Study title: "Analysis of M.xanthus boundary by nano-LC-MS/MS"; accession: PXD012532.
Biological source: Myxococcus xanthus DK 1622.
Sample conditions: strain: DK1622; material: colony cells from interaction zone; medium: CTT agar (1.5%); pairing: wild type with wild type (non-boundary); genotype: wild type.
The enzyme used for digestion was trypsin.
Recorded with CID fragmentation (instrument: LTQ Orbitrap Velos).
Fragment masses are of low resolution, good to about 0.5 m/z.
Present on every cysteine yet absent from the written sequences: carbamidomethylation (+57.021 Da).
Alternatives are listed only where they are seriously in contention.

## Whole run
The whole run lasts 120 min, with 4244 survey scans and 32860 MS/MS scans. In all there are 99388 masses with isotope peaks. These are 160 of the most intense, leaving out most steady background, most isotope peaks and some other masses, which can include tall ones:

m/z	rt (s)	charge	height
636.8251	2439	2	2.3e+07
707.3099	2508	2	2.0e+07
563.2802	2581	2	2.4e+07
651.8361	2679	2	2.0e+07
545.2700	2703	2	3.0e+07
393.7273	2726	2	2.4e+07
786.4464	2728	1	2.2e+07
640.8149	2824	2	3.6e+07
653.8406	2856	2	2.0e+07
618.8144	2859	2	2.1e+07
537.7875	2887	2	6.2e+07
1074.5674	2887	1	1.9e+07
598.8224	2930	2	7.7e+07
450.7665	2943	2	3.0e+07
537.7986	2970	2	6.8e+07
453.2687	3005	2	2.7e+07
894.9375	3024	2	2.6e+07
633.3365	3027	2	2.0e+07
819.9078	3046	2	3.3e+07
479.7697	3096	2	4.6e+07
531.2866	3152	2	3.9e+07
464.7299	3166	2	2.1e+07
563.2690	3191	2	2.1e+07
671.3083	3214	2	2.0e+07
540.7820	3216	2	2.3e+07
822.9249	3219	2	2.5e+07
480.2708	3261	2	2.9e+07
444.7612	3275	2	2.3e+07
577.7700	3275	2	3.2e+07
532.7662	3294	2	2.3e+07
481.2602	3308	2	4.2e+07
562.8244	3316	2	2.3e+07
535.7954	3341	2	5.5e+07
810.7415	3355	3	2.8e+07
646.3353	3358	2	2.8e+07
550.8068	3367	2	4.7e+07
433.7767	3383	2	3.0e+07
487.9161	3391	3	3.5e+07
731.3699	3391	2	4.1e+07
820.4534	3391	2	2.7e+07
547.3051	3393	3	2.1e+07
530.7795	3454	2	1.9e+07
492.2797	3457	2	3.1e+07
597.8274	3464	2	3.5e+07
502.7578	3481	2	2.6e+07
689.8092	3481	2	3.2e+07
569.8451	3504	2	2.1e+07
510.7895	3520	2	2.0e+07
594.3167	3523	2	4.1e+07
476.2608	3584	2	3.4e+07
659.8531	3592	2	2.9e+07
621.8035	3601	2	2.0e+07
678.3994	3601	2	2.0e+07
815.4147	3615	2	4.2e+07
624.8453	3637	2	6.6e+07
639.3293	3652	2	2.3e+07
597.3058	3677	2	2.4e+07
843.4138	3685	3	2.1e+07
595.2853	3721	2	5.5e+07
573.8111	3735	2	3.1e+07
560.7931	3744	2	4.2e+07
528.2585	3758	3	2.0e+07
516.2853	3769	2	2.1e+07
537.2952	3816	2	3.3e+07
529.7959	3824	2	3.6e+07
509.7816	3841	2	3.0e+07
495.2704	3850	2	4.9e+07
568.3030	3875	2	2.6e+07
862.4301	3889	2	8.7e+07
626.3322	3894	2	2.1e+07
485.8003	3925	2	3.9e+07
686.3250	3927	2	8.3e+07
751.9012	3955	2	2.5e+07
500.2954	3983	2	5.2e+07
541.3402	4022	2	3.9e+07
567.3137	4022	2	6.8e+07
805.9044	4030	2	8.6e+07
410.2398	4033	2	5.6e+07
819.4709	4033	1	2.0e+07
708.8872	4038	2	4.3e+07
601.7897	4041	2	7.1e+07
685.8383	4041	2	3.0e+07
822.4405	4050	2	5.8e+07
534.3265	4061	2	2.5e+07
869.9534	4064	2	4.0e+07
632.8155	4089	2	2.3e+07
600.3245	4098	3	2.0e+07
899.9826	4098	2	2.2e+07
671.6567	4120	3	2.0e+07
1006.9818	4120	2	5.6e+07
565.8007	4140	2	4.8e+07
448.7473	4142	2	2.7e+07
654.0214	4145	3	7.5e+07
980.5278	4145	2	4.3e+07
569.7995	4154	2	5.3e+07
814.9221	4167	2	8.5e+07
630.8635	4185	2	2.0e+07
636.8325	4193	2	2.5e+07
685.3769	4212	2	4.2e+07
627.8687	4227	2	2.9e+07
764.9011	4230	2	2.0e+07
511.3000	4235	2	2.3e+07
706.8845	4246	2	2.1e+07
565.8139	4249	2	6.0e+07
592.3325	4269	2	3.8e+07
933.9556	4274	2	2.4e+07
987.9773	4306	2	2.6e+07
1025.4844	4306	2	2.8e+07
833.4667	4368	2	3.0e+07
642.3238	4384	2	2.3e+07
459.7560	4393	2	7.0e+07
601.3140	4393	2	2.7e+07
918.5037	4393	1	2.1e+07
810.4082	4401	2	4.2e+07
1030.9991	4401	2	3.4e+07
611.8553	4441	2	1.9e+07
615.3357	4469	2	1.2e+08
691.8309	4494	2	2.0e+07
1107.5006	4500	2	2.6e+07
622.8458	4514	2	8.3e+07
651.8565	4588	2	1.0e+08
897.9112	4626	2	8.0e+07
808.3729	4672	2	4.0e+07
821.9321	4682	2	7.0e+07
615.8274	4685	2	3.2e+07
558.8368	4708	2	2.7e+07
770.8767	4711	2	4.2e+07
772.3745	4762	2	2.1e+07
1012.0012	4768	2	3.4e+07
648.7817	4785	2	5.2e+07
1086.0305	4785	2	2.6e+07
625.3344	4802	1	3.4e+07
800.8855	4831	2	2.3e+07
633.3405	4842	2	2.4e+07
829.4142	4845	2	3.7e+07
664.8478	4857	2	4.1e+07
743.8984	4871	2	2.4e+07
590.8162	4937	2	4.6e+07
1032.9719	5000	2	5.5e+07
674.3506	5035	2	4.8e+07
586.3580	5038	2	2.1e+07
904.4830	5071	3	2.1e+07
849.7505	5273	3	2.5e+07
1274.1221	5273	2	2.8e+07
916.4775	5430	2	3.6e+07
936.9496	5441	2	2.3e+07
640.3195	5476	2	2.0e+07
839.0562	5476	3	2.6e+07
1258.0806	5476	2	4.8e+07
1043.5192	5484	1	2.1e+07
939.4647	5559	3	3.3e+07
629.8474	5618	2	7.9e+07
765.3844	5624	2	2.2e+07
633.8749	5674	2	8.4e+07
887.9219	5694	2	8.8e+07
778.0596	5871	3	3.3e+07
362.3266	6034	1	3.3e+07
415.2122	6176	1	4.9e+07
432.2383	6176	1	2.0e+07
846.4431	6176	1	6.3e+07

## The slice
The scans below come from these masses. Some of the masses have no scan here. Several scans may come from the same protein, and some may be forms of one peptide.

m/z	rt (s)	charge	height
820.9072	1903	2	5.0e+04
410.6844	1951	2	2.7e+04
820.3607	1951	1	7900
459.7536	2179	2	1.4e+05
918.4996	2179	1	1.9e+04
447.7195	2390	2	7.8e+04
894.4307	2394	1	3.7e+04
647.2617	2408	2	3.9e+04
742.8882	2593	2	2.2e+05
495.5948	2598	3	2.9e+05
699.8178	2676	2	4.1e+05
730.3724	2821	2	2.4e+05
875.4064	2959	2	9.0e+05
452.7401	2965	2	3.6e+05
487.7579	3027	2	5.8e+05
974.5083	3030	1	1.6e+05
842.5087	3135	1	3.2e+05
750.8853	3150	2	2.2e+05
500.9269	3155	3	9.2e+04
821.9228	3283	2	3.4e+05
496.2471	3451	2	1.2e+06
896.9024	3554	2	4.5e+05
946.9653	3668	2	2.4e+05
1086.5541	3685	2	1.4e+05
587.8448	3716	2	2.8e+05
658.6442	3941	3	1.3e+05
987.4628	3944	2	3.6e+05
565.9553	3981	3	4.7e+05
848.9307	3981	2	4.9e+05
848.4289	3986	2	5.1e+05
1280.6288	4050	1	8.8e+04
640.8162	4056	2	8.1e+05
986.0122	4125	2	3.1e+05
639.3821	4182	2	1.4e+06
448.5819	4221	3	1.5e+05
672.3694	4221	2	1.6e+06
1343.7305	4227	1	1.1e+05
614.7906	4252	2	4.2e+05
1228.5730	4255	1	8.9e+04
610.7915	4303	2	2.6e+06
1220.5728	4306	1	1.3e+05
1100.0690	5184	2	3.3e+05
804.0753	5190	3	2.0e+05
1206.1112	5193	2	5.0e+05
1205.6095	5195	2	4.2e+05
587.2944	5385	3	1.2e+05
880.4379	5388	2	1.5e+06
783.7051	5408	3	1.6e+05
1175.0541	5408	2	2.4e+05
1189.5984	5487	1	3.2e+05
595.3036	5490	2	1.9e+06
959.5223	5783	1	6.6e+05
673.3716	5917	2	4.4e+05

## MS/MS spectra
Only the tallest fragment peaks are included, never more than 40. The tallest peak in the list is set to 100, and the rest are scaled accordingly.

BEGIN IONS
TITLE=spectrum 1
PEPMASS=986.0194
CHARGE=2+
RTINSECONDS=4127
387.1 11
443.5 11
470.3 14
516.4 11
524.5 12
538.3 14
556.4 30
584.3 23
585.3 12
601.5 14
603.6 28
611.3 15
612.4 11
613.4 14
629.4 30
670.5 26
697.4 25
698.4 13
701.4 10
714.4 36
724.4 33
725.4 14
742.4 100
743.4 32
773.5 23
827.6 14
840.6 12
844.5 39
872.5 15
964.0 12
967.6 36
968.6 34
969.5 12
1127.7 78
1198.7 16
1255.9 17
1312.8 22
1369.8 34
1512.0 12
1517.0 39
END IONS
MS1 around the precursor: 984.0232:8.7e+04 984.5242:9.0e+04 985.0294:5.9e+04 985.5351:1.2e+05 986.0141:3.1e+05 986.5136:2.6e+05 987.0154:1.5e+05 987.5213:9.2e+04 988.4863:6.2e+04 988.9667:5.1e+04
Best candidate: VQQVFGGGAPASVALETPDK
Confidence: 90%
Fragment assignments:
ion	m/z
b5-H2O	584.3
y7 or b8	773.5
b9-NH3	827.6
b9	844.5
y8	872.5
y11	1127.7
b13 or y12	1198.7
y13	1255.9
y14	1312.8
y15	1369.8
b16	1512.0
y16	1517.0

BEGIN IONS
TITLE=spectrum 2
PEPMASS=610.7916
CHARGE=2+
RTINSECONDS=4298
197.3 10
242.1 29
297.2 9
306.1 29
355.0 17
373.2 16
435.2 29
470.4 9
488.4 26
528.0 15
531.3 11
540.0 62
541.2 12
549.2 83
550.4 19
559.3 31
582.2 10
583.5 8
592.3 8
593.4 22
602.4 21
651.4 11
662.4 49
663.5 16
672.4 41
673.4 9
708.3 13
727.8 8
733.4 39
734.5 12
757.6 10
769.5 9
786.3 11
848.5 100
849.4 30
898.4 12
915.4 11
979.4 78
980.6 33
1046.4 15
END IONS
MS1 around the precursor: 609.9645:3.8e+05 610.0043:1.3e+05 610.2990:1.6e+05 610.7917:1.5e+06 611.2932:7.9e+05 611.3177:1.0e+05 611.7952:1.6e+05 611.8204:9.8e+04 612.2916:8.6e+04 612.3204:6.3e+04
Best candidate: AAVMDALNEMR
Confidence: 99%
Fragment assignments:
ion	m/z
b3	242.1
y2	306.1
b4	373.2
y3	435.2
b5	488.4
y4-H2O or a6	531.3
y9++	540.0
b6-H2O	541.2
y4	549.2
y4 iso1	550.4
b6	559.3
y5	662.4
y5 iso1	663.5
b7	672.4
b7 iso1	673.4
y6	733.4
y6 iso1	734.5
b8	786.3
y7	848.5
y7 iso1	849.4
b9-NH3	898.4
b9	915.4
y8	979.4
y8 iso1	980.6
b10	1046.4

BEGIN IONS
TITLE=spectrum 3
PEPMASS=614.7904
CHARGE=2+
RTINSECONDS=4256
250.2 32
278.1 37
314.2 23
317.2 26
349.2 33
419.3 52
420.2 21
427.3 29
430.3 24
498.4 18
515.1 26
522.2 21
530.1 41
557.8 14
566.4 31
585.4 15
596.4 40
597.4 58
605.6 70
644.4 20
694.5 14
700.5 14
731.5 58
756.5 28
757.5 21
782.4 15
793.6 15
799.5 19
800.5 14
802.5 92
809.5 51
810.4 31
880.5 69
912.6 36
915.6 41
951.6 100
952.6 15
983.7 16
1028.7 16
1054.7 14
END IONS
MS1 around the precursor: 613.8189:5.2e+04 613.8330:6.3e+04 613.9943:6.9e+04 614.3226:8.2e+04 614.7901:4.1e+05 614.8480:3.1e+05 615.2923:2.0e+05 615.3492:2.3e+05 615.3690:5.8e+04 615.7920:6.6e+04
Best candidate: NYAADQFPFR
Confidence: 99%
Fragment assignments:
ion	m/z
a2	250.2
b2	278.1
b3	349.2
y3	419.3
b4	420.2
y9++	557.8
y4	566.4
parent-H2O++	605.6
y5	694.5
a7	782.4
y6	809.5
y7	880.5
y8	951.6
y8 iso1	952.6

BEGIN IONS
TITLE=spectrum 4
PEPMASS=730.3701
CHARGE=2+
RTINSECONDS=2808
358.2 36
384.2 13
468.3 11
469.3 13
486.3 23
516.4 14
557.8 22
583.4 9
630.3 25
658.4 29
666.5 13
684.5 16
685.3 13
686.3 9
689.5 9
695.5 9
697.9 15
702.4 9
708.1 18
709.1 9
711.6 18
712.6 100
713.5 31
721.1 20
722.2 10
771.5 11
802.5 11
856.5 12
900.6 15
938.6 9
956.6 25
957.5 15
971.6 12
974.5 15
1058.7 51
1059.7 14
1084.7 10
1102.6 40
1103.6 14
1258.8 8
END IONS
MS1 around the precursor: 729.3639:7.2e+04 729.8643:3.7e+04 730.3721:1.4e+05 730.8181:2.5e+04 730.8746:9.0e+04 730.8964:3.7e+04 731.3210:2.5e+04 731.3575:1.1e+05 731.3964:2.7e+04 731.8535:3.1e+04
Best candidate: NSTVSAELTAQPNK
Confidence: 99%
Fragment assignments:
ion	m/z
y3	358.2
b4-H2O	384.2
y4-H2O	468.3
y4-NH3	469.3
y4	486.3
y6	658.4
b7	689.5
y7	771.5
b8	802.5
y8	900.6
b10-H2O	956.6
y9	971.6
b10	974.5
y10	1058.7
y10 iso1	1059.7
b11-H2O	1084.7
b11	1102.6
b11 iso1	1103.6
y12	1258.8

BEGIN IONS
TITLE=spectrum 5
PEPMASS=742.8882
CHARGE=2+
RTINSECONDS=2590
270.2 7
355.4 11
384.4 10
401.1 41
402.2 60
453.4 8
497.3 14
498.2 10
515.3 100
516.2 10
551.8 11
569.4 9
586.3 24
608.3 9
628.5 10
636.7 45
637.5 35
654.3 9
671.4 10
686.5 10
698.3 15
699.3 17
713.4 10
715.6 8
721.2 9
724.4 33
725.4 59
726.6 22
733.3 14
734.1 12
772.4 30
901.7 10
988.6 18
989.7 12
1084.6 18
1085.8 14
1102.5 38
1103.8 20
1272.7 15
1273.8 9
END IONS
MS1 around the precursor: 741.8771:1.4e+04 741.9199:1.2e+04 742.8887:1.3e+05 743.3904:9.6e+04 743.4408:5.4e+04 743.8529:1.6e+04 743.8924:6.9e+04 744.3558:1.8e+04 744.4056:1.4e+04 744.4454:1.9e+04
Best candidate: LVGINSEGEGKPER
Confidence: 99%
Fragment assignments:
ion	m/z
b3	270.2
y3	401.1
b5	497.3
y10++	551.8
y5-NH3	569.4
y5	586.3
y11++	608.3
y12++	636.7
y13++	686.5
y6-NH3	698.3
b7	713.4
y6	715.6
y7	772.4
y9	988.6
y9 iso1	989.7
b11	1084.6
b11 iso1	1085.8
y10	1102.5
y12	1272.7
y12 iso1	1273.8

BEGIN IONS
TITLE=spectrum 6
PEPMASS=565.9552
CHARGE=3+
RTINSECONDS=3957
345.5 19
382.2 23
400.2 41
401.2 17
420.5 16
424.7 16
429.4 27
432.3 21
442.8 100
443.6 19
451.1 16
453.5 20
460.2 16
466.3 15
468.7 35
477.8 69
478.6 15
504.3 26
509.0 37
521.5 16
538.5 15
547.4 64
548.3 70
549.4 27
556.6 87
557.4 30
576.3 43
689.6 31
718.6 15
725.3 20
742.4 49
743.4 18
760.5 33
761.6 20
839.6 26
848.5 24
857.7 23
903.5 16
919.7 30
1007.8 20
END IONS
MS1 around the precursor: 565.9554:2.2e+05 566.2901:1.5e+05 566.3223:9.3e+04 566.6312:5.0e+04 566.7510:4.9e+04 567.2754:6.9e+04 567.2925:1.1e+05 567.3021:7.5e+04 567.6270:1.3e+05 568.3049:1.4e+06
Best candidate: NFHPMDPPAITQSIK
Confidence: 90%
Fragment assignments:
ion	m/z
y6++	345.5
b3-NH3	382.2
b7++ or y8-H2O++	420.5
y8++	429.4
b8++	468.7
y9++	477.8
b9++	504.3
y5	576.3
y6	689.6
b6-NH3	725.3
b6	742.4
b6 iso1	743.4
y7	760.5
y7 iso1	761.6
b7 or y8-H2O	839.6
y8	857.7

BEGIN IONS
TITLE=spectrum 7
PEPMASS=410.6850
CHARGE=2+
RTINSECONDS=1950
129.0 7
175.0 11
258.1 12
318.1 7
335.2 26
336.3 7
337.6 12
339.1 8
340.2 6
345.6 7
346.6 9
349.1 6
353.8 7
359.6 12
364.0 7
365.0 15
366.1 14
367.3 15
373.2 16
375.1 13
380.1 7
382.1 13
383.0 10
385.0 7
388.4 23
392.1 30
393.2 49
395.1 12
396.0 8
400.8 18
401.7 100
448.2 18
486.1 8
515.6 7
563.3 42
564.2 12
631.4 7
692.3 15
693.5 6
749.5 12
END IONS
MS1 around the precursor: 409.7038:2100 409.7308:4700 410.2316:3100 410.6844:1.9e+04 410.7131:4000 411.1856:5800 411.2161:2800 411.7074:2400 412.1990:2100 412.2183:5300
Best candidate: AGEDLCR
Confidence: 99%
Fragment assignments:
ion	m/z
b2	129.0
y1	175.0
b3	258.1
y2-NH3	318.1
y2	335.2
y5++	346.6
b4	373.2
y6++	375.1
parent-H2O++	401.7
y3	448.2
b5	486.1
y4	563.3
y4 iso1	564.2
y5	692.3

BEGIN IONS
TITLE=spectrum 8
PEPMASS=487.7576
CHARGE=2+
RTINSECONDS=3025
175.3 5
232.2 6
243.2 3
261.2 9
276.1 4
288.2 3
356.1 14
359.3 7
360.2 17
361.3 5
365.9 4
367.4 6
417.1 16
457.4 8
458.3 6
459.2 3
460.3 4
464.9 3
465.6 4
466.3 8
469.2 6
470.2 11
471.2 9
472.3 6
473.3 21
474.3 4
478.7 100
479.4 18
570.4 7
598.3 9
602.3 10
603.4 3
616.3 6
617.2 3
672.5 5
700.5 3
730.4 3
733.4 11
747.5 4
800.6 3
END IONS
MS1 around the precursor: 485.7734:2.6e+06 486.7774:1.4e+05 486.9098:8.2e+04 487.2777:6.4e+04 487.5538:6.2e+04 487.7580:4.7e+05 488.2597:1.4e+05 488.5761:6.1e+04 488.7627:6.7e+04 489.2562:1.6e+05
Best candidate: AACEALAIR
Confidence: 90%
Also possible: QLMEIQGR (prob. 5%)
Different peptides fit this precursor.
Fragment assignments for the first candidate:
ion	m/z
y1	175.3
y2	288.2
y3	359.3
y7++	417.1
parent-H2O++	478.7
b6-H2O	598.3
b6	616.3
b6 iso1	617.2
y6	672.5

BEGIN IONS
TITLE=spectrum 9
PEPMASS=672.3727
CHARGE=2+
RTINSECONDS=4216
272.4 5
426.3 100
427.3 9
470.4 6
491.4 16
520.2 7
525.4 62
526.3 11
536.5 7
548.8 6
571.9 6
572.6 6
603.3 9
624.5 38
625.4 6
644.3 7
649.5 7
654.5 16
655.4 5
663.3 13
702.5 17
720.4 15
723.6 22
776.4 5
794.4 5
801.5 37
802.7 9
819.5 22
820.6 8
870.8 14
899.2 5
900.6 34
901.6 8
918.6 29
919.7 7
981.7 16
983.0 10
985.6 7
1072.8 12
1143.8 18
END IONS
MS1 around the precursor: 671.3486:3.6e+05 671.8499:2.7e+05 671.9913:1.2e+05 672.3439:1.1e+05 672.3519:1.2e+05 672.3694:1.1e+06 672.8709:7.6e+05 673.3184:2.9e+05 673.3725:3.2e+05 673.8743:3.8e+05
Best candidate: TVASDFVVVPGPR
Confidence: 99%
Fragment assignments:
ion	m/z
y4	426.3
y4 iso1	427.3
y5	525.4
y5 iso1	526.3
y11++	572.6
b6-H2O	603.3
y6	624.5
y6 iso1	625.4
parent-H2O++	663.3
b7-H2O	702.5
b7	720.4
y7	723.6
b8-H2O	801.5
b8-H2O iso1	802.7
b8	819.5
b8 iso1	820.6
y8	870.8
b9-H2O	900.6
b9	918.6
b9 iso1	919.7
y9	985.6
y10 or b11	1072.8
y11	1143.8

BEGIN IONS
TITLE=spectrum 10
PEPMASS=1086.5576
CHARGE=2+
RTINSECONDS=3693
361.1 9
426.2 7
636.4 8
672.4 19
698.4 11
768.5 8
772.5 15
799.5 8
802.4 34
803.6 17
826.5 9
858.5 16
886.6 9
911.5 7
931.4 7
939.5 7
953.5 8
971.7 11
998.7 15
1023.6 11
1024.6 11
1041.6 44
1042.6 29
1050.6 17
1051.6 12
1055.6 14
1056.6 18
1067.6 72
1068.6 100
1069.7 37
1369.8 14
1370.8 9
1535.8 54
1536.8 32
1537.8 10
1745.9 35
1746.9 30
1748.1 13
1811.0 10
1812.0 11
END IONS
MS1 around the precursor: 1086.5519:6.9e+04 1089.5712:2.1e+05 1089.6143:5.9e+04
Best candidate: KPSLPLPATYTAEPTQDGER selected as M+1
Confidence: 90%
Fragment assignments:
ion	m/z
y3	361.1
b4	426.2
b6	636.4
y14++	768.5
y7	802.4
y7 iso1	803.6
y8	931.4
b10-H2O	1050.6
b10	1068.6
b10 iso1	1069.7
b13	1369.8
b13 iso1	1370.8
y14	1535.8
y14 iso1	1536.8
y16	1745.9
y16 iso1	1746.9
b17	1811.0
b17 iso1	1812.0

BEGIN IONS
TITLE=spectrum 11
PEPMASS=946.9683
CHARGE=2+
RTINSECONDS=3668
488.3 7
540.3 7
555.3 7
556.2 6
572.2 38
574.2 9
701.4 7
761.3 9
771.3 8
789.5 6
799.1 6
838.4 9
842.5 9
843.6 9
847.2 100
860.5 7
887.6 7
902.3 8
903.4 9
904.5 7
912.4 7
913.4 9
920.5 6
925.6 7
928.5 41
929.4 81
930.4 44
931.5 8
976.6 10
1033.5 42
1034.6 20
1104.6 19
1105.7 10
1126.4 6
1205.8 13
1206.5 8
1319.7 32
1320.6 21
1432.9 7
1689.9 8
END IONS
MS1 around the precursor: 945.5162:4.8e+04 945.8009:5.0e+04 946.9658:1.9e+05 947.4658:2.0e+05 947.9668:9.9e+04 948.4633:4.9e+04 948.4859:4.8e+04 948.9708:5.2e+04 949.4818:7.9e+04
Best candidate: EAPYINTAGSQEDLTVGK
Confidence: 99%
Fragment assignments:
ion	m/z
b5	574.2
y7	761.3
b7-H2O	771.3
b7	789.5
b8-H2O	842.5
b8-NH3	843.6
y16++	847.2
b8	860.5
y9	976.6
y10	1033.5
y10 iso1	1034.6
y11	1104.6
y11 iso1	1105.7
y12	1205.8
y13	1319.7
y13 iso1	1320.6
y14	1432.9
b16	1689.9

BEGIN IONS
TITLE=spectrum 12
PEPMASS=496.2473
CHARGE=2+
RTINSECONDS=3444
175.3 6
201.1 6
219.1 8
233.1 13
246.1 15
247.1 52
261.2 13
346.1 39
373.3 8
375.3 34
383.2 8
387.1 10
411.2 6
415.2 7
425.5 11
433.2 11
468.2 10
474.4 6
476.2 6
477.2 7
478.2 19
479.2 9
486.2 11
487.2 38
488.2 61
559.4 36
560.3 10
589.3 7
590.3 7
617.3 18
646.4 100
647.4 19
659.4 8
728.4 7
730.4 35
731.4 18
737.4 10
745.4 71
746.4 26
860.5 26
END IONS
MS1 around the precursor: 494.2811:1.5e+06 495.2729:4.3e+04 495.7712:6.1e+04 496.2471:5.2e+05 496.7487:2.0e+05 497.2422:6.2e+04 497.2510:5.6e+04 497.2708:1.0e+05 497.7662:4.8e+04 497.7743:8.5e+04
Best candidate: MDVSALEAR
Confidence: 99%
Fragment assignments:
ion	m/z
y1	175.3
a2	219.1
y2	246.1
b2	247.1
b3	346.1
y7++	373.3
y3	375.3
b4-H2O	415.2
b4	433.2
a5	476.2
b5-H2O	486.2
parent-H2O++	487.2
y4	488.2
y5	559.4
y5 iso1	560.3
a6	589.3
b6	617.3
y6	646.4
y6 iso1	647.4
y7	745.4
y8	860.5

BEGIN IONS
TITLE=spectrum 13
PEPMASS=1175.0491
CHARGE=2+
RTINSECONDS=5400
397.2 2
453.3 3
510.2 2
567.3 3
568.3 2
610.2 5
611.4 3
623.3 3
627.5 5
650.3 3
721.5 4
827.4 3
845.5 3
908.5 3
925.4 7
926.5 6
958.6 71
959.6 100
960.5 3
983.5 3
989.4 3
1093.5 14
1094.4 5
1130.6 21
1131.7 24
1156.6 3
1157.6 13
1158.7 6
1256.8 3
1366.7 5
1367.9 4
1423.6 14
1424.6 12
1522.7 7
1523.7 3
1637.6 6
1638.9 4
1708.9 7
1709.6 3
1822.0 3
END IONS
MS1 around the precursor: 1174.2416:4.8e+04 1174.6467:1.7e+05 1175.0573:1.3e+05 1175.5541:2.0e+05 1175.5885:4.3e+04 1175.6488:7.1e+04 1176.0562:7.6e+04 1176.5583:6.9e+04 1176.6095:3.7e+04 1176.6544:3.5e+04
Best candidate: EGDLLLADVGGESPAGFACDVTR
Confidence: 90%
Fragment assignments:
ion	m/z
b4-H2O	397.2
b5-H2O	510.2
b6-H2O	623.3
y5	650.3
y6	721.5
b8	827.4
y8	925.4
b10	983.5
y10	1093.5
y10 iso1	1094.4
b13	1256.8
y13	1366.7
y13 iso1	1367.9
y14	1423.6
y15	1522.7
y15 iso1	1523.7
y16	1637.6
y17	1708.9
y18	1822.0

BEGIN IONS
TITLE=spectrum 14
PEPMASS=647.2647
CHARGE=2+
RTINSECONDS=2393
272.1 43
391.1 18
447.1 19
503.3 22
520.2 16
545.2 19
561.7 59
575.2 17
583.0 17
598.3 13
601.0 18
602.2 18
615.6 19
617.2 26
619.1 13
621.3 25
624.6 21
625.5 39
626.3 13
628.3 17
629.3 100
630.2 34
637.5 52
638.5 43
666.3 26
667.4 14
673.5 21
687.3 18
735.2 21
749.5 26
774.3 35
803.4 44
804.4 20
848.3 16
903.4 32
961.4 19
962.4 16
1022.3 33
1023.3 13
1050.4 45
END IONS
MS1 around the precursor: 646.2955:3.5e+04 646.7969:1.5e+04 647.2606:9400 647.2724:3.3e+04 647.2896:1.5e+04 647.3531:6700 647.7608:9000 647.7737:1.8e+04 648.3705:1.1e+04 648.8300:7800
Best candidate: NEFESGENDPR
Confidence: 90%
Fragment assignments:
ion	m/z
y2	272.1
b3	391.1
b4	520.2
y5	630.2
y6	687.3
y7	774.3
y8	903.4
b9	1022.3
b9 iso1	1023.3
y9	1050.4

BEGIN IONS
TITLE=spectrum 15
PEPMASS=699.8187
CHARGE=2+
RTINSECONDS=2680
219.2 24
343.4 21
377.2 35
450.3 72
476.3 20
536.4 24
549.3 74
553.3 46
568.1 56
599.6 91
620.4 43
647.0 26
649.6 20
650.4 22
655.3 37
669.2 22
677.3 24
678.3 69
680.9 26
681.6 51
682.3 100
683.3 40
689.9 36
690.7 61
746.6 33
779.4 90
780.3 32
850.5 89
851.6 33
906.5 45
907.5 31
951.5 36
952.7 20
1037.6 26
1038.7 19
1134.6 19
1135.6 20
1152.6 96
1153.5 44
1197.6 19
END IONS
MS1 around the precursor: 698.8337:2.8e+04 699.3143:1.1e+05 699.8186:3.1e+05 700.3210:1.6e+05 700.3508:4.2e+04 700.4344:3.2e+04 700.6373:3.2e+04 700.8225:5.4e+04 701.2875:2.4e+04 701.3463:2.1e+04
Best candidate: FVSNTATEVCDR
Confidence: 99%
Fragment assignments:
ion	m/z
a2	219.2
y3	450.3
y8++	476.3
y4	549.3
b6	620.4
y5	678.3
parent-H2O++	690.7
y6	779.4
y6 iso1	780.3
y7	850.5
y7 iso1	851.6
y8	951.5
y8 iso1	952.7
y10-H2O	1134.6
y10-NH3	1135.6
y10	1152.6
y10 iso1	1153.5

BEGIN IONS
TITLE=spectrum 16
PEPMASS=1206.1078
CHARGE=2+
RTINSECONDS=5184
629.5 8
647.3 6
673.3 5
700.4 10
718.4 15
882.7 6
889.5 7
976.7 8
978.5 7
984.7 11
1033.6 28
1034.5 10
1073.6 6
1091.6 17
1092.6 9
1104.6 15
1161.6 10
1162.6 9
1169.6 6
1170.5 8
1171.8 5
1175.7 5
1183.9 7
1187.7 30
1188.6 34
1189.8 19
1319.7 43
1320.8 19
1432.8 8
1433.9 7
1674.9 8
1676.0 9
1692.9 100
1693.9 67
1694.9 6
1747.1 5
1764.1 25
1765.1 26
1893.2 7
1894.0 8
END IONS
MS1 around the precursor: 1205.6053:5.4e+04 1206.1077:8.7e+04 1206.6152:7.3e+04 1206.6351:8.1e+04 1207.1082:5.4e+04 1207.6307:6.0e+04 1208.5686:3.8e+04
Best candidate: SLVAFEAPYINTAGSQEDLTVGK selected as M+1
Confidence: 75%
Also possible: SLVAFEAPYIN[+0.9840]TAGSQEDLTVGK (prob. 15%)
The 1 Da shift has two readings: isotope or deamidation.
Fragment assignments for the first candidate:
ion	m/z
b6-H2O	629.5
b6	647.3
b7-H2O	700.4
b7	718.4
y17++	882.7
y8	889.5
y9	976.7
b9	978.5
y10	1033.6
y10 iso1	1034.5
b10-H2O	1073.6
b10	1091.6
b10 iso1	1092.6
y11	1104.6
b11-H2O or y12-H2O	1187.7
b11-NH3 or y12-NH3	1188.6
y13	1319.7
y13 iso1	1320.8
y14	1432.8
y14 iso1	1433.9
y16-H2O	1674.9
y16	1692.9
y16 iso1	1693.9
y17	1764.1
y17 iso1	1765.1

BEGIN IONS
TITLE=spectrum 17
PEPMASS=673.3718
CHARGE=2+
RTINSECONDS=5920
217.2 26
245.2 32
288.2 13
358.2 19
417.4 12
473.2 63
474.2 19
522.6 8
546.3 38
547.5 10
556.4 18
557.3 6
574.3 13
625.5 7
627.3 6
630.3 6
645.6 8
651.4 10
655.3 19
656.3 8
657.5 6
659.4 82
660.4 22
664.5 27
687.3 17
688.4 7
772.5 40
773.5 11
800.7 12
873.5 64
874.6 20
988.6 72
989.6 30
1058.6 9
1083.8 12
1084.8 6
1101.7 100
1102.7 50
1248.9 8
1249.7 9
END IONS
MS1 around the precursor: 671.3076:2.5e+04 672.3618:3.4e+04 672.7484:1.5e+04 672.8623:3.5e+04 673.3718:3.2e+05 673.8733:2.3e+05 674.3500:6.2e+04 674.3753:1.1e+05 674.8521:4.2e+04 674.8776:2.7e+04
Best candidate: PFLDTIIEELR
Confidence: 99%
Fragment assignments:
ion	m/z
a2	217.2
b2	245.2
y2	288.2
b3	358.2
y3	417.4
b4	473.2
b4 iso1	474.2
y4	546.3
y4 iso1	547.5
b5-H2O	556.4
b5	574.3
y5	659.4
y5 iso1	660.4
parent-H2O++	664.5
b6	687.3
b6 iso1	688.4
y6	772.5
y6 iso1	773.5
y7	873.5
y7 iso1	874.6
y8	988.6
y8 iso1	989.6
b9	1058.6
y9	1101.7
y9 iso1	1102.7
y10	1248.9

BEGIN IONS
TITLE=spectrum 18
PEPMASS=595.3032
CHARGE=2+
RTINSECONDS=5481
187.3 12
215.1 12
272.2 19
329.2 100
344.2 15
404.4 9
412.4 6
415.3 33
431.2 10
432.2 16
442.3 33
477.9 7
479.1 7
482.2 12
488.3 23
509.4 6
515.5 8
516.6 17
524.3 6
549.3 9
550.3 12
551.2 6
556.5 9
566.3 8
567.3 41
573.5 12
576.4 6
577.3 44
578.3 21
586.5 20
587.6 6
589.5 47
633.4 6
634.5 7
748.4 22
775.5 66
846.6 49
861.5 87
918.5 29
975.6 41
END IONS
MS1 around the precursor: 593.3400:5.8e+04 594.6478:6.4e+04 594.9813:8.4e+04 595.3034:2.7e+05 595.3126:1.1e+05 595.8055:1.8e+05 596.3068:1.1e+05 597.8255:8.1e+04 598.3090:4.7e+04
Best candidate: DVEAWFLGPR
Confidence: 99%
Fragment assignments:
ion	m/z
a2	187.3
b2	215.1
y2	272.2
y3	329.2
b3	344.2
b4	415.3
y4	442.3
y8++	488.3
parent-H2O++	586.5
y5	589.5
b6	748.4
y6	775.5
y7	846.6
b7	861.5
b8	918.5
y8	975.6

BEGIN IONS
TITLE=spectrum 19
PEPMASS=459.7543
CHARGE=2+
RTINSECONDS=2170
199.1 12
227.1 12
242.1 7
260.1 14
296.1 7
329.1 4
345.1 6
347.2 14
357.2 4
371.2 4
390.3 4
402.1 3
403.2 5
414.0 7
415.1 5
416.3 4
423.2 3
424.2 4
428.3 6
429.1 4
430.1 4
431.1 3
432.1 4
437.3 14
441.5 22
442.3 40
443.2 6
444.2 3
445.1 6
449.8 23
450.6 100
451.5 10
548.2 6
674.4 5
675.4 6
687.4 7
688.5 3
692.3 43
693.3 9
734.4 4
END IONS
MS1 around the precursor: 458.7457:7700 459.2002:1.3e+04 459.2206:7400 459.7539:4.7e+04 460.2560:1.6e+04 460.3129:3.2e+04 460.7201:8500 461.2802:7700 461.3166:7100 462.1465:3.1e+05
Best candidate: LLGSGTASGR
Confidence: 99%
Fragment assignments:
ion	m/z
a2	199.1
b2	227.1
b4	371.2
y4	390.3
y9++	403.2
b5	428.3
parent-H2O++	450.6
y6	548.2
y8-H2O	674.4
y8-NH3	675.4
b8	687.4
b8 iso1	688.5
y8	692.3
y8 iso1	693.3

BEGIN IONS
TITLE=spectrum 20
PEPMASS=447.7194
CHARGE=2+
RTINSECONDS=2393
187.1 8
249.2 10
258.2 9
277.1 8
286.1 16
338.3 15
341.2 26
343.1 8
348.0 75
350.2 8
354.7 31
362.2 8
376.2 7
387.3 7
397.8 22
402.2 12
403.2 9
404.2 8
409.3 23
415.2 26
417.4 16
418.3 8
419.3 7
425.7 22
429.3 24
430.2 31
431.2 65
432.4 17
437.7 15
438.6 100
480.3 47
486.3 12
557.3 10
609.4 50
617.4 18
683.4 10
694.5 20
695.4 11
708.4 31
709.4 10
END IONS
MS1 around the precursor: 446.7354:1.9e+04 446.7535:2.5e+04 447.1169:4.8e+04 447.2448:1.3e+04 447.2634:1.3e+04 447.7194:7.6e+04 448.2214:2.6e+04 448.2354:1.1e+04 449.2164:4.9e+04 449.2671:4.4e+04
Best candidate: ADVEAAYR
Confidence: 99%
Fragment assignments:
ion	m/z
b2	187.1
a3	258.2
b3	286.1
y2	338.3
y6++	354.7
a4	387.3
y3	409.3
b4	415.2
parent-H2O++	438.6
y4	480.3
b5	486.3
b6	557.3
y5	609.4
y6	708.4
y6 iso1	709.4

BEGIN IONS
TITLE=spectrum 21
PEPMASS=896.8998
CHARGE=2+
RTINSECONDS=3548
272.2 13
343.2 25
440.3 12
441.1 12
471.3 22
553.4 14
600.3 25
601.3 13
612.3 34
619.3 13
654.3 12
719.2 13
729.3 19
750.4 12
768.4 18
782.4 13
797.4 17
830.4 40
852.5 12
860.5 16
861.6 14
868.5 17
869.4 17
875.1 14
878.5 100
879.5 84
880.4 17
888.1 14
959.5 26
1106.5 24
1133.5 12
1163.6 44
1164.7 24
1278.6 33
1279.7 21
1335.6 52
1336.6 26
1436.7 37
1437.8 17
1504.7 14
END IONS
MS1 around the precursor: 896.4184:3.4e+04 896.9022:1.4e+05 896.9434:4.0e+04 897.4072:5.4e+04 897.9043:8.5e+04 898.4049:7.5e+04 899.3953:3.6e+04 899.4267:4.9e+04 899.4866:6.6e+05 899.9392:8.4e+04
Best candidate: QDLTGDGFETEEGAAPR
Confidence: 99%
Fragment assignments:
ion	m/z
y2	272.2
y3	343.2
b4-H2O	440.3
b4-NH3	441.1
y5	471.3
y6	600.3
b6-H2O	612.3
y14++	719.2
y7	729.3
y8	830.4
parent-H2O++	888.1
y9	959.5
y10	1106.5
y11	1163.6
y11 iso1	1164.7
y12	1278.6
y12 iso1	1279.7
y13	1335.6
y13 iso1	1336.6
y14	1436.7
y14 iso1	1437.8

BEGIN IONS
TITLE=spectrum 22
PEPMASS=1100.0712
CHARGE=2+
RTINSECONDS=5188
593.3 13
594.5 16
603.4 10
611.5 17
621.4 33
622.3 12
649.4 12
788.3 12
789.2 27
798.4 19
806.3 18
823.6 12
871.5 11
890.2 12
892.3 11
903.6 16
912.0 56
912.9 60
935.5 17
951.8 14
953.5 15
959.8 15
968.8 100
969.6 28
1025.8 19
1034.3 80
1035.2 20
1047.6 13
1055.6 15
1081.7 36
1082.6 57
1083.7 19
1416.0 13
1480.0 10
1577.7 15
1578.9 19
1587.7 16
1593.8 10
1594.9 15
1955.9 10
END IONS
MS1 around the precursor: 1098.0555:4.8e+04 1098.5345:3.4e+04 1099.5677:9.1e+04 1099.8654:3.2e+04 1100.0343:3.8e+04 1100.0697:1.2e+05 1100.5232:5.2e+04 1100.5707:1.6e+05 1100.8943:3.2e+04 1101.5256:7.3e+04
Best candidate: IEDDVLVTSDGNEVLTAAIPK
Confidence: 60%
Fragment assignments:
ion	m/z
y10	1055.6
b19	1955.9

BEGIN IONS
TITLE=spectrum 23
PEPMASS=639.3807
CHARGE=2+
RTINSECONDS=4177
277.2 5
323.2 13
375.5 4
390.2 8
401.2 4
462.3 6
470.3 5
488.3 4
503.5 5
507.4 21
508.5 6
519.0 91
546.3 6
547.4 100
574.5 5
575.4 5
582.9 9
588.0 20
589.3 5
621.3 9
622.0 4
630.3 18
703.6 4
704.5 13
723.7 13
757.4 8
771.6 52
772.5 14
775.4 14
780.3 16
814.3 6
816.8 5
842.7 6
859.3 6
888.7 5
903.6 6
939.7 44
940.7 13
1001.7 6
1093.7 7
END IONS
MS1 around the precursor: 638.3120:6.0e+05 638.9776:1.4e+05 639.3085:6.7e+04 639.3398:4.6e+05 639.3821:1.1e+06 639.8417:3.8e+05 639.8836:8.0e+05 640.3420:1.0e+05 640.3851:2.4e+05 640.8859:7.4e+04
Best candidate: LAGPPAPVLSLSR
Confidence: 99%
Fragment assignments:
ion	m/z
y3	375.5
y4	462.3
y9++	470.3
b6	507.4
b6 iso1	508.5
y10++	519.0
y11++	547.4
y12++	582.9
parent-H2O++	630.3
b8	703.6
y7	771.6
y7 iso1	772.5
y8	842.7
b10	903.6
y9	939.7
y9 iso1	940.7
y11	1093.7

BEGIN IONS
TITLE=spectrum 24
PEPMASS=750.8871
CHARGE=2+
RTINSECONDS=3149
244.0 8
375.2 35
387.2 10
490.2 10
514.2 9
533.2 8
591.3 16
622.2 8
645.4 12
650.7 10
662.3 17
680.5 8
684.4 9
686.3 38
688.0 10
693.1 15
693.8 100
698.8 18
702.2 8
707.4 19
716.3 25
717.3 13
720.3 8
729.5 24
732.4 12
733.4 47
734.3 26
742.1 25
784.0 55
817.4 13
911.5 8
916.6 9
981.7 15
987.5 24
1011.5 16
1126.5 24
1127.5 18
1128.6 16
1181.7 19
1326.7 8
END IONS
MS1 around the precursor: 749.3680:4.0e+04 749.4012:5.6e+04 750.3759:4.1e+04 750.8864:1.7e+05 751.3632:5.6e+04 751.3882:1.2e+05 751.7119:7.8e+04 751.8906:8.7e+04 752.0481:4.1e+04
Best candidate: DRIEAVTPEDVTR
Confidence: 99%
Fragment assignments:
ion	m/z
a2	244.0
y3	375.2
y4	490.2
b4	514.2
b6	684.4
y12++	693.8
y6	716.3
y6 iso1	717.3
parent-H2O++	742.1
y7	817.4
y8	916.6
y9	987.5
b9	1011.5
b10	1126.5
b10 iso1	1127.5
b12	1326.7

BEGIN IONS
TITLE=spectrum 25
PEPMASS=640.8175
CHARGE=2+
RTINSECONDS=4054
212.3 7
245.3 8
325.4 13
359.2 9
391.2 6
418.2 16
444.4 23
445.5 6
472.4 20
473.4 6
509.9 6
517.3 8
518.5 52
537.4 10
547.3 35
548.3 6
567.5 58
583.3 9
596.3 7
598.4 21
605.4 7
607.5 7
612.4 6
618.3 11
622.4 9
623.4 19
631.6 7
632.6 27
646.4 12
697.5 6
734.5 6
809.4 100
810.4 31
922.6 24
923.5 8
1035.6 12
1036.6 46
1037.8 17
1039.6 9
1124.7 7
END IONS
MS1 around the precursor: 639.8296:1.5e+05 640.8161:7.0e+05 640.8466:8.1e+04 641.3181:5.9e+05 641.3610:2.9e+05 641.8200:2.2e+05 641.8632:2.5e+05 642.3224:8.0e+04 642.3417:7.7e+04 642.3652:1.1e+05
Best candidate: FPNLYVENER
Confidence: 99%
Fragment assignments:
ion	m/z
b2	245.3
b3	359.2
y3	418.2
a4	444.4
b4	472.4
b4 iso1	473.4
y8-H2O++	509.9
y4	547.3
y4 iso1	548.3
y9++	567.5
a5	607.5
b5-NH3	618.3
y5	646.4
b6	734.5
y6	809.4
y6 iso1	810.4
y7	922.6
y7 iso1	923.5
y8	1036.6

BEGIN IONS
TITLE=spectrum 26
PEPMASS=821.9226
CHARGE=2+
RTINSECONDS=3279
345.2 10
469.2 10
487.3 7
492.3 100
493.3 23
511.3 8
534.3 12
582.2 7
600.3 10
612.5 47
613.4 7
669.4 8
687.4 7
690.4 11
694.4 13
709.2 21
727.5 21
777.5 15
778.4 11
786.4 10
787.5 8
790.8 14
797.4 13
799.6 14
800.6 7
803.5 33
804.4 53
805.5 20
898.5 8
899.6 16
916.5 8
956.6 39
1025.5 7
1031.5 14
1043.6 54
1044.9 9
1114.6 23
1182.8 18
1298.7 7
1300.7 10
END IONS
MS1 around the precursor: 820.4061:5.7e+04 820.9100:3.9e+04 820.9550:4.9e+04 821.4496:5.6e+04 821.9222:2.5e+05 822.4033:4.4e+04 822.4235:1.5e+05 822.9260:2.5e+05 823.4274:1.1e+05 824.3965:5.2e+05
Best candidate: ISAADAASGATDPAVVAR
Confidence: 90%
Fragment assignments:
ion	m/z
y3	345.2
b6-H2O	511.3
b7-H2O	582.2
b7	600.3
y6	612.5
y6 iso1	613.4
b8-H2O	669.4
b8	687.4
y7	727.5
b10-H2O	797.4
b11-H2O	898.5
y9	899.6
b11	916.5
y10	956.6
y11-H2O	1025.5
b12	1031.5
y11	1043.6
y12	1114.6
b15	1298.7
y14	1300.7

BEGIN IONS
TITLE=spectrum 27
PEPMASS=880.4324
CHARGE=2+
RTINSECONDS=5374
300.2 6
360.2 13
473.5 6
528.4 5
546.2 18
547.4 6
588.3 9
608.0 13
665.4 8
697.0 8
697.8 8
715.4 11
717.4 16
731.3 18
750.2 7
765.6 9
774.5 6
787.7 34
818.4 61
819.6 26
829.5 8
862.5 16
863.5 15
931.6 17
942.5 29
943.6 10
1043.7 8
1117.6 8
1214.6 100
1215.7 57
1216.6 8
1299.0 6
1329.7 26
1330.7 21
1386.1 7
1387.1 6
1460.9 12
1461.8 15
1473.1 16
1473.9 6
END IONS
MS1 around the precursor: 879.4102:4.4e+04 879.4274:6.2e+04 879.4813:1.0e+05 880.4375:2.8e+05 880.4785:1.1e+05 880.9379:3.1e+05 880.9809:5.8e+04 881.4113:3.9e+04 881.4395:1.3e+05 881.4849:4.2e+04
Best candidate: SVIMDPWITEDLQGR
Confidence: 99%
Fragment assignments:
ion	m/z
b3	300.2
y3	360.2
y4	473.5
b5-H2O	528.4
b5	546.2
b5 iso1	547.4
y5	588.3
y10++	608.0
y11++	665.4
y6	717.4
y13++	787.7
y7	818.4
y7 iso1	819.6
b7	829.5
y8	931.6
b8	942.5
b8 iso1	943.6
b9	1043.7
y9	1117.6
y10	1214.6
y10 iso1	1215.7
y11	1329.7
y11 iso1	1330.7
y12	1460.9

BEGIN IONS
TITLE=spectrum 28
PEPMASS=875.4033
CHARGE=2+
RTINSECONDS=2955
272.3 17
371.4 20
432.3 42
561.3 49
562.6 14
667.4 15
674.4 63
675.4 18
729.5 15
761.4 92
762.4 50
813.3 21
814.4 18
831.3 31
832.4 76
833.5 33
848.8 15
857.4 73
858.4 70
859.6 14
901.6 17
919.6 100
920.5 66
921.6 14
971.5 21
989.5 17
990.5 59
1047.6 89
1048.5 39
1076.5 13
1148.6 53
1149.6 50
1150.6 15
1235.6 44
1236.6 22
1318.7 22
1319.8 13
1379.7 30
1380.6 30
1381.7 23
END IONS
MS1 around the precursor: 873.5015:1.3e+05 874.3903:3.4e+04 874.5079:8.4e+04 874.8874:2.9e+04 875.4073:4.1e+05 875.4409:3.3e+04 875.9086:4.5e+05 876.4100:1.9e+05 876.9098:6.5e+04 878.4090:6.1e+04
Best candidate: VGVDGSSTGASASIECPR
Confidence: 99%
Fragment assignments:
ion	m/z
y2	272.3
b4	371.4
y3	432.3
y4	561.3
y5	674.4
y6	761.4
y6 iso1	762.4
b10	831.3
y7	832.4
y7 iso1	833.5
y8	919.6
y8 iso1	920.5
b12-H2O	971.5
b12	989.5
y9	990.5
y10	1047.6
y10 iso1	1048.5
b13	1076.5
y11	1148.6
y12	1235.6
y12 iso1	1236.6
b15	1318.7
b15 iso1	1319.8
y14	1379.7
y14 iso1	1380.6

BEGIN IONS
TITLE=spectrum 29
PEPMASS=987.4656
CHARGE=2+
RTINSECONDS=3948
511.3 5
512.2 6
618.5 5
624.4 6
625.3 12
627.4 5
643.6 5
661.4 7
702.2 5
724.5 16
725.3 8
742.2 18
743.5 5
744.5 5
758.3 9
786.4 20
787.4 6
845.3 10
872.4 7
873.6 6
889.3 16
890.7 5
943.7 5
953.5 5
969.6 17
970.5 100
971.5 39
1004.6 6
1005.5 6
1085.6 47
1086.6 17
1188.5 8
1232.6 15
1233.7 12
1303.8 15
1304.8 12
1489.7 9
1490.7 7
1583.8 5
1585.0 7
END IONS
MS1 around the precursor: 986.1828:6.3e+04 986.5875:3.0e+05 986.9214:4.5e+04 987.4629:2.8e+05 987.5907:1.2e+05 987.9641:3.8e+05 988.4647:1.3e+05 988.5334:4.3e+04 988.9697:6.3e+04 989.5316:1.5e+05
Best candidate: DAVAQGEAFDPSPANIESR
Confidence: 99%
Fragment assignments:
ion	m/z
b8-H2O	724.5
b8	742.2
y7	786.4
y7 iso1	787.4
y16++	845.3
b9-NH3	872.4
b9	889.3
y9-NH3	953.5
y9	970.5
y9 iso1	971.5
b10	1004.6
y10	1085.6
y10 iso1	1086.6
b12	1188.5
y11	1232.6
y11 iso1	1233.7
y12	1303.8
y12 iso1	1304.8
y14	1489.7
y14 iso1	1490.7
b16	1583.8

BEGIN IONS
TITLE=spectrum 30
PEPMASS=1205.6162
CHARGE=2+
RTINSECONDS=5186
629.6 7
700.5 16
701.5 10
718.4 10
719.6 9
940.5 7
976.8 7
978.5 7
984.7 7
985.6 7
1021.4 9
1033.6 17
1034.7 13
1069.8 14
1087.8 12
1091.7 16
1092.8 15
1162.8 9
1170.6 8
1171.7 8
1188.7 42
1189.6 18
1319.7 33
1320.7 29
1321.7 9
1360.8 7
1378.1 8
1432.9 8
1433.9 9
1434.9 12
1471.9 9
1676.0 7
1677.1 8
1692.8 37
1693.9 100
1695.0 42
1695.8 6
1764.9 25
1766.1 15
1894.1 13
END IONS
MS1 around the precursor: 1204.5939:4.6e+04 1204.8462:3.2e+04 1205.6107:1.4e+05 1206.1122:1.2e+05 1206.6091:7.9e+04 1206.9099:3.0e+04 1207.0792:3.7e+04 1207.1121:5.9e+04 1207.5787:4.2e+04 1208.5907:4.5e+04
Relative to scan 11, the neutral mass is about 517.30 Da heavier. Recurring here: scan 11's y9, y10, y13 and y14. Moved by the same mass: that scan's b5 to 1091.7 (b10 here).
Best candidate: SLVAFEAPYINTAGSQEDLTVGK
Confidence: 90%
Fragment assignments:
ion	m/z
b6-H2O	629.6
b7-H2O	700.5
b7	718.4
y9	976.8
b9	978.5
y10	1033.6
y10 iso1	1034.7
b10	1091.7
b11-NH3 or y12-NH3	1188.7
y13	1319.7
y13 iso1	1320.7
b13-NH3	1360.8
y14	1432.9
b14	1434.9
y16-NH3	1676.0
y16-NH3 iso1	1677.1
y16	1692.8
b18	1894.1

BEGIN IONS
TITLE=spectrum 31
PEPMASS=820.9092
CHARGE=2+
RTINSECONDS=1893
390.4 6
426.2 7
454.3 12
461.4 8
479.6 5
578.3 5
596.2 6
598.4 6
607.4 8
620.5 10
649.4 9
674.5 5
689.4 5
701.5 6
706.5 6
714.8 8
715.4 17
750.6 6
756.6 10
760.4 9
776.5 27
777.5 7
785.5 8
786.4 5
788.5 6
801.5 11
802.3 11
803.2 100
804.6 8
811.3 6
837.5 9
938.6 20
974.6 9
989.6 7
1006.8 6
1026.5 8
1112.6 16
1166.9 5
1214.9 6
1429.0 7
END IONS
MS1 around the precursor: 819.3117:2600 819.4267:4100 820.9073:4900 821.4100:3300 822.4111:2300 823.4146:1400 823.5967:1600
Best candidate: IVAGSTSSTSTSTGQTR
Confidence: 99%
Fragment assignments:
ion	m/z
y4	461.4
b7-H2O	598.4
y12++	607.4
y6	649.4
y15++	714.8
y7	750.6
a9	776.5
b9	804.6
y8	837.5
y9	938.6
b11-H2O	974.6
y11	1112.6

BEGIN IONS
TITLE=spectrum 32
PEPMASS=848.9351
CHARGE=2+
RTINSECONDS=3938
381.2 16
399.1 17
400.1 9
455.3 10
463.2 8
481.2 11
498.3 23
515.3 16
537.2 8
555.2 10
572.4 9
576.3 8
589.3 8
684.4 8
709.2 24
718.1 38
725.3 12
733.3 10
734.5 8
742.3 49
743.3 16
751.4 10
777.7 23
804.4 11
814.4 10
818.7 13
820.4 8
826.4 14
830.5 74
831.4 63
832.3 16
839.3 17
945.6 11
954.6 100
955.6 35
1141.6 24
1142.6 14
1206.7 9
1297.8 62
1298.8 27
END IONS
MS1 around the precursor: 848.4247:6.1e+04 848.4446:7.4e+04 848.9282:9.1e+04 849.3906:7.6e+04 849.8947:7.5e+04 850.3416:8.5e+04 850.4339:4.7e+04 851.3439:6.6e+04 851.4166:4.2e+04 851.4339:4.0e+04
Best candidate: NFHPMDPPAITQSIK selected as M+1
Confidence: 90%
Fragment assignments:
ion	m/z
b3-H2O	381.2
b3	399.1
y5	576.3
y13++	718.1
b6-NH3	725.3
b6	742.3
b6 iso1	743.3
y9	954.6
y9 iso1	955.6
y12	1297.8
y12 iso1	1298.8

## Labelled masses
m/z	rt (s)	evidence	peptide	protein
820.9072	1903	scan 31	IVAGSTSSTSTSTGQTR	Peptidase, S1A (Chymotrypsin) subfamily (Q1DBS1)
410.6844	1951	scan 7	AGEDLCR	Group II decarboxylase family protein (Q1D2F6)
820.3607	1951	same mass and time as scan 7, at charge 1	AGEDLCR	Group II decarboxylase family protein (Q1D2F6)
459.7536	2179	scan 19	LLGSGTASGR	Group II decarboxylase family protein (Q1D2F6)
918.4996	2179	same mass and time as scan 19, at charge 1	LLGSGTASGR	Group II decarboxylase family protein (Q1D2F6)
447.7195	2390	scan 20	ADVEAAYR	prmA
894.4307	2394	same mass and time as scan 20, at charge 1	ADVEAAYR	prmA
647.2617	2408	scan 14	NEFESGENDPR	Peptidase, M16B family member (Q1CVH3)
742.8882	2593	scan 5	LVGINSEGEGKPER	Uncharacterized protein (Q1D2Q4)
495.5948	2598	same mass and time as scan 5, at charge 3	LVGINSEGEGKPER	Uncharacterized protein (Q1D2Q4)
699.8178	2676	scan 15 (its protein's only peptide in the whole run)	FVSNTATEVCDR	Lipoprotein (Q1D5I7) (rests on one peptide)
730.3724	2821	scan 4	NSTVSAELTAQPNK	Uncharacterized protein (Q1D2Q4)
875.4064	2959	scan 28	VGVDGSSTGASASIECPR	Peptidase, M16B family member (Q1CVH3)
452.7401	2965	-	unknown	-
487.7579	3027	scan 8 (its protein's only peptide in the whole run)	AACEALAIR	Uncharacterized protein (Q1CXY0) (rests on one peptide)
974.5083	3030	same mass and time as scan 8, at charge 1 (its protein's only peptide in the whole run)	AACEALAIR	Uncharacterized protein (Q1CXY0) (rests on one peptide)
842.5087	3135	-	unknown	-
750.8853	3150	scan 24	DRIEAVTPEDVTR	Peptidase, M16B family member (Q1CVH3)
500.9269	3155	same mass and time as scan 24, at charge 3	DRIEAVTPEDVTR	Peptidase, M16B family member (Q1CVH3)
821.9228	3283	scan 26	ISAADAASGATDPAVVAR	Peptidase, S1A (Chymotrypsin) subfamily (Q1DBS1)
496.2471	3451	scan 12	MDVSALEAR	Group II decarboxylase family protein (Q1D2F6)
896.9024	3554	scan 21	QDLTGDGFETEEGAAPR	Uncharacterized protein (Q1D2Q4) (or a close relative)
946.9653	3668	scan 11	EAPYINTAGSQEDLTVGK	Group II decarboxylase family protein (Q1D2F6)
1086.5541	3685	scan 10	KPSLPLPATYTAEPTQDGER selected as M+1	Peptidase, M16B family member (Q1CVH3)
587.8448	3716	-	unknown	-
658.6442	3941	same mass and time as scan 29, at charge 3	DAVAQGEAFDPSPANIESR	Peptidase, M16B family member (Q1CVH3)
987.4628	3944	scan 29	DAVAQGEAFDPSPANIESR	Peptidase, M16B family member (Q1CVH3)
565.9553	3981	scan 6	NFHPMDPPAITQSIK	Group II decarboxylase family protein (Q1D2F6)
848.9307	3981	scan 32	NFHPMDPPAITQSIK selected as M+1	Group II decarboxylase family protein (Q1D2F6)
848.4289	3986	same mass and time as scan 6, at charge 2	NFHPMDPPAITQSIK	Group II decarboxylase family protein (Q1D2F6)
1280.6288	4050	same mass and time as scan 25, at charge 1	FPNLYVENER	Uncharacterized protein (Q1D2Q4)
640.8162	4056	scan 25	FPNLYVENER	Uncharacterized protein (Q1D2Q4)
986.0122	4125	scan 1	VQQVFGGGAPASVALETPDK	Peptidase, M16B family member (Q1CVH3)
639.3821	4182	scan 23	LAGPPAPVLSLSR	Group II decarboxylase family protein (Q1D2F6)
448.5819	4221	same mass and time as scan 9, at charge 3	TVASDFVVVPGPR	Group II decarboxylase family protein (Q1D2F6)
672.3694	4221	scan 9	TVASDFVVVPGPR	Group II decarboxylase family protein (Q1D2F6)
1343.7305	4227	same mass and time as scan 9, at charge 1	TVASDFVVVPGPR	Group II decarboxylase family protein (Q1D2F6)
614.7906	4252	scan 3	NYAADQFPFR	redG
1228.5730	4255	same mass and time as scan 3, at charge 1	NYAADQFPFR	redG
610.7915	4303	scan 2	AAVMDALNEMR	Group II decarboxylase family protein (Q1D2F6)
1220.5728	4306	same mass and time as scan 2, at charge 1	AAVMDALNEMR	Group II decarboxylase family protein (Q1D2F6)
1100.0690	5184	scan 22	IEDDVLVTSDGNEVLTAAIPK (uncertain)	redG, if the peptide is right
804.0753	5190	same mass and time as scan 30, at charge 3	SLVAFEAPYINTAGSQEDLTVGK	Group II decarboxylase family protein (Q1D2F6)
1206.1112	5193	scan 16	SLVAFEAPYINTAGSQEDLTVGK selected as M+1 (uncertain)	Group II decarboxylase family protein (Q1D2F6)
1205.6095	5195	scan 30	SLVAFEAPYINTAGSQEDLTVGK	Group II decarboxylase family protein (Q1D2F6)
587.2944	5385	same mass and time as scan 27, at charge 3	SVIMDPWITEDLQGR	Group II decarboxylase family protein (Q1D2F6)
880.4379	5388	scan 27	SVIMDPWITEDLQGR	Group II decarboxylase family protein (Q1D2F6)
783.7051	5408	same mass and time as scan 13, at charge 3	EGDLLLADVGGESPAGFACDVTR	redG
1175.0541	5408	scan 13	EGDLLLADVGGESPAGFACDVTR	redG
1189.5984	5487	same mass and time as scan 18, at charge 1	DVEAWFLGPR	Group II decarboxylase family protein (Q1D2F6)
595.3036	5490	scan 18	DVEAWFLGPR	Group II decarboxylase family protein (Q1D2F6)
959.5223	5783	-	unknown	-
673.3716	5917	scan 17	PFLDTIIEELR	Group II decarboxylase family protein (Q1D2F6)

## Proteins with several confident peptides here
- Scans 1, 10, 14, 24, 28 and 29: 6 peptides of Peptidase, M16B family member (MXAN_7497, Q1CVH3). These scans cover residues 191-201, 276-295, 444-456, 500-518, 593-610 and 740-759 of its 953 residues.
- Scans 2, 6, 7, 9, 11, 12, 16, 17, 18, 19, 23, 27, 30 and 32: 12 peptides of Group II decarboxylase family protein (MXAN_5012, Q1D2F6). These scans cover residues 18-27, 51-65, 141-147, 315-323, 396-408, 449-471, 523-535, 658-667 and 678-714 of its 722 residues.
- Scans 3 and 13: 2 peptides of Xaa-Pro aminopeptidase (redG, Q5U9F9). These scans cover residues 39-48 and 239-261 of its 467 residues. Scan 22 may belong here too.
- Scans 4, 5, 21 and 25: 4 peptides of Uncharacterized protein (MXAN_4912, Q1D2Q4). These scans cover residues 56-69, 109-132 and 289-305 of its 730 residues. 1 of the peptides could also come from a close relative.
- Scans 26 and 31: 2 peptides of Peptidase, S1A (Chymotrypsin) subfamily (MXAN_1650, Q1DBS1). These scans cover residues 92-108 and 148-165 of its 377 residues.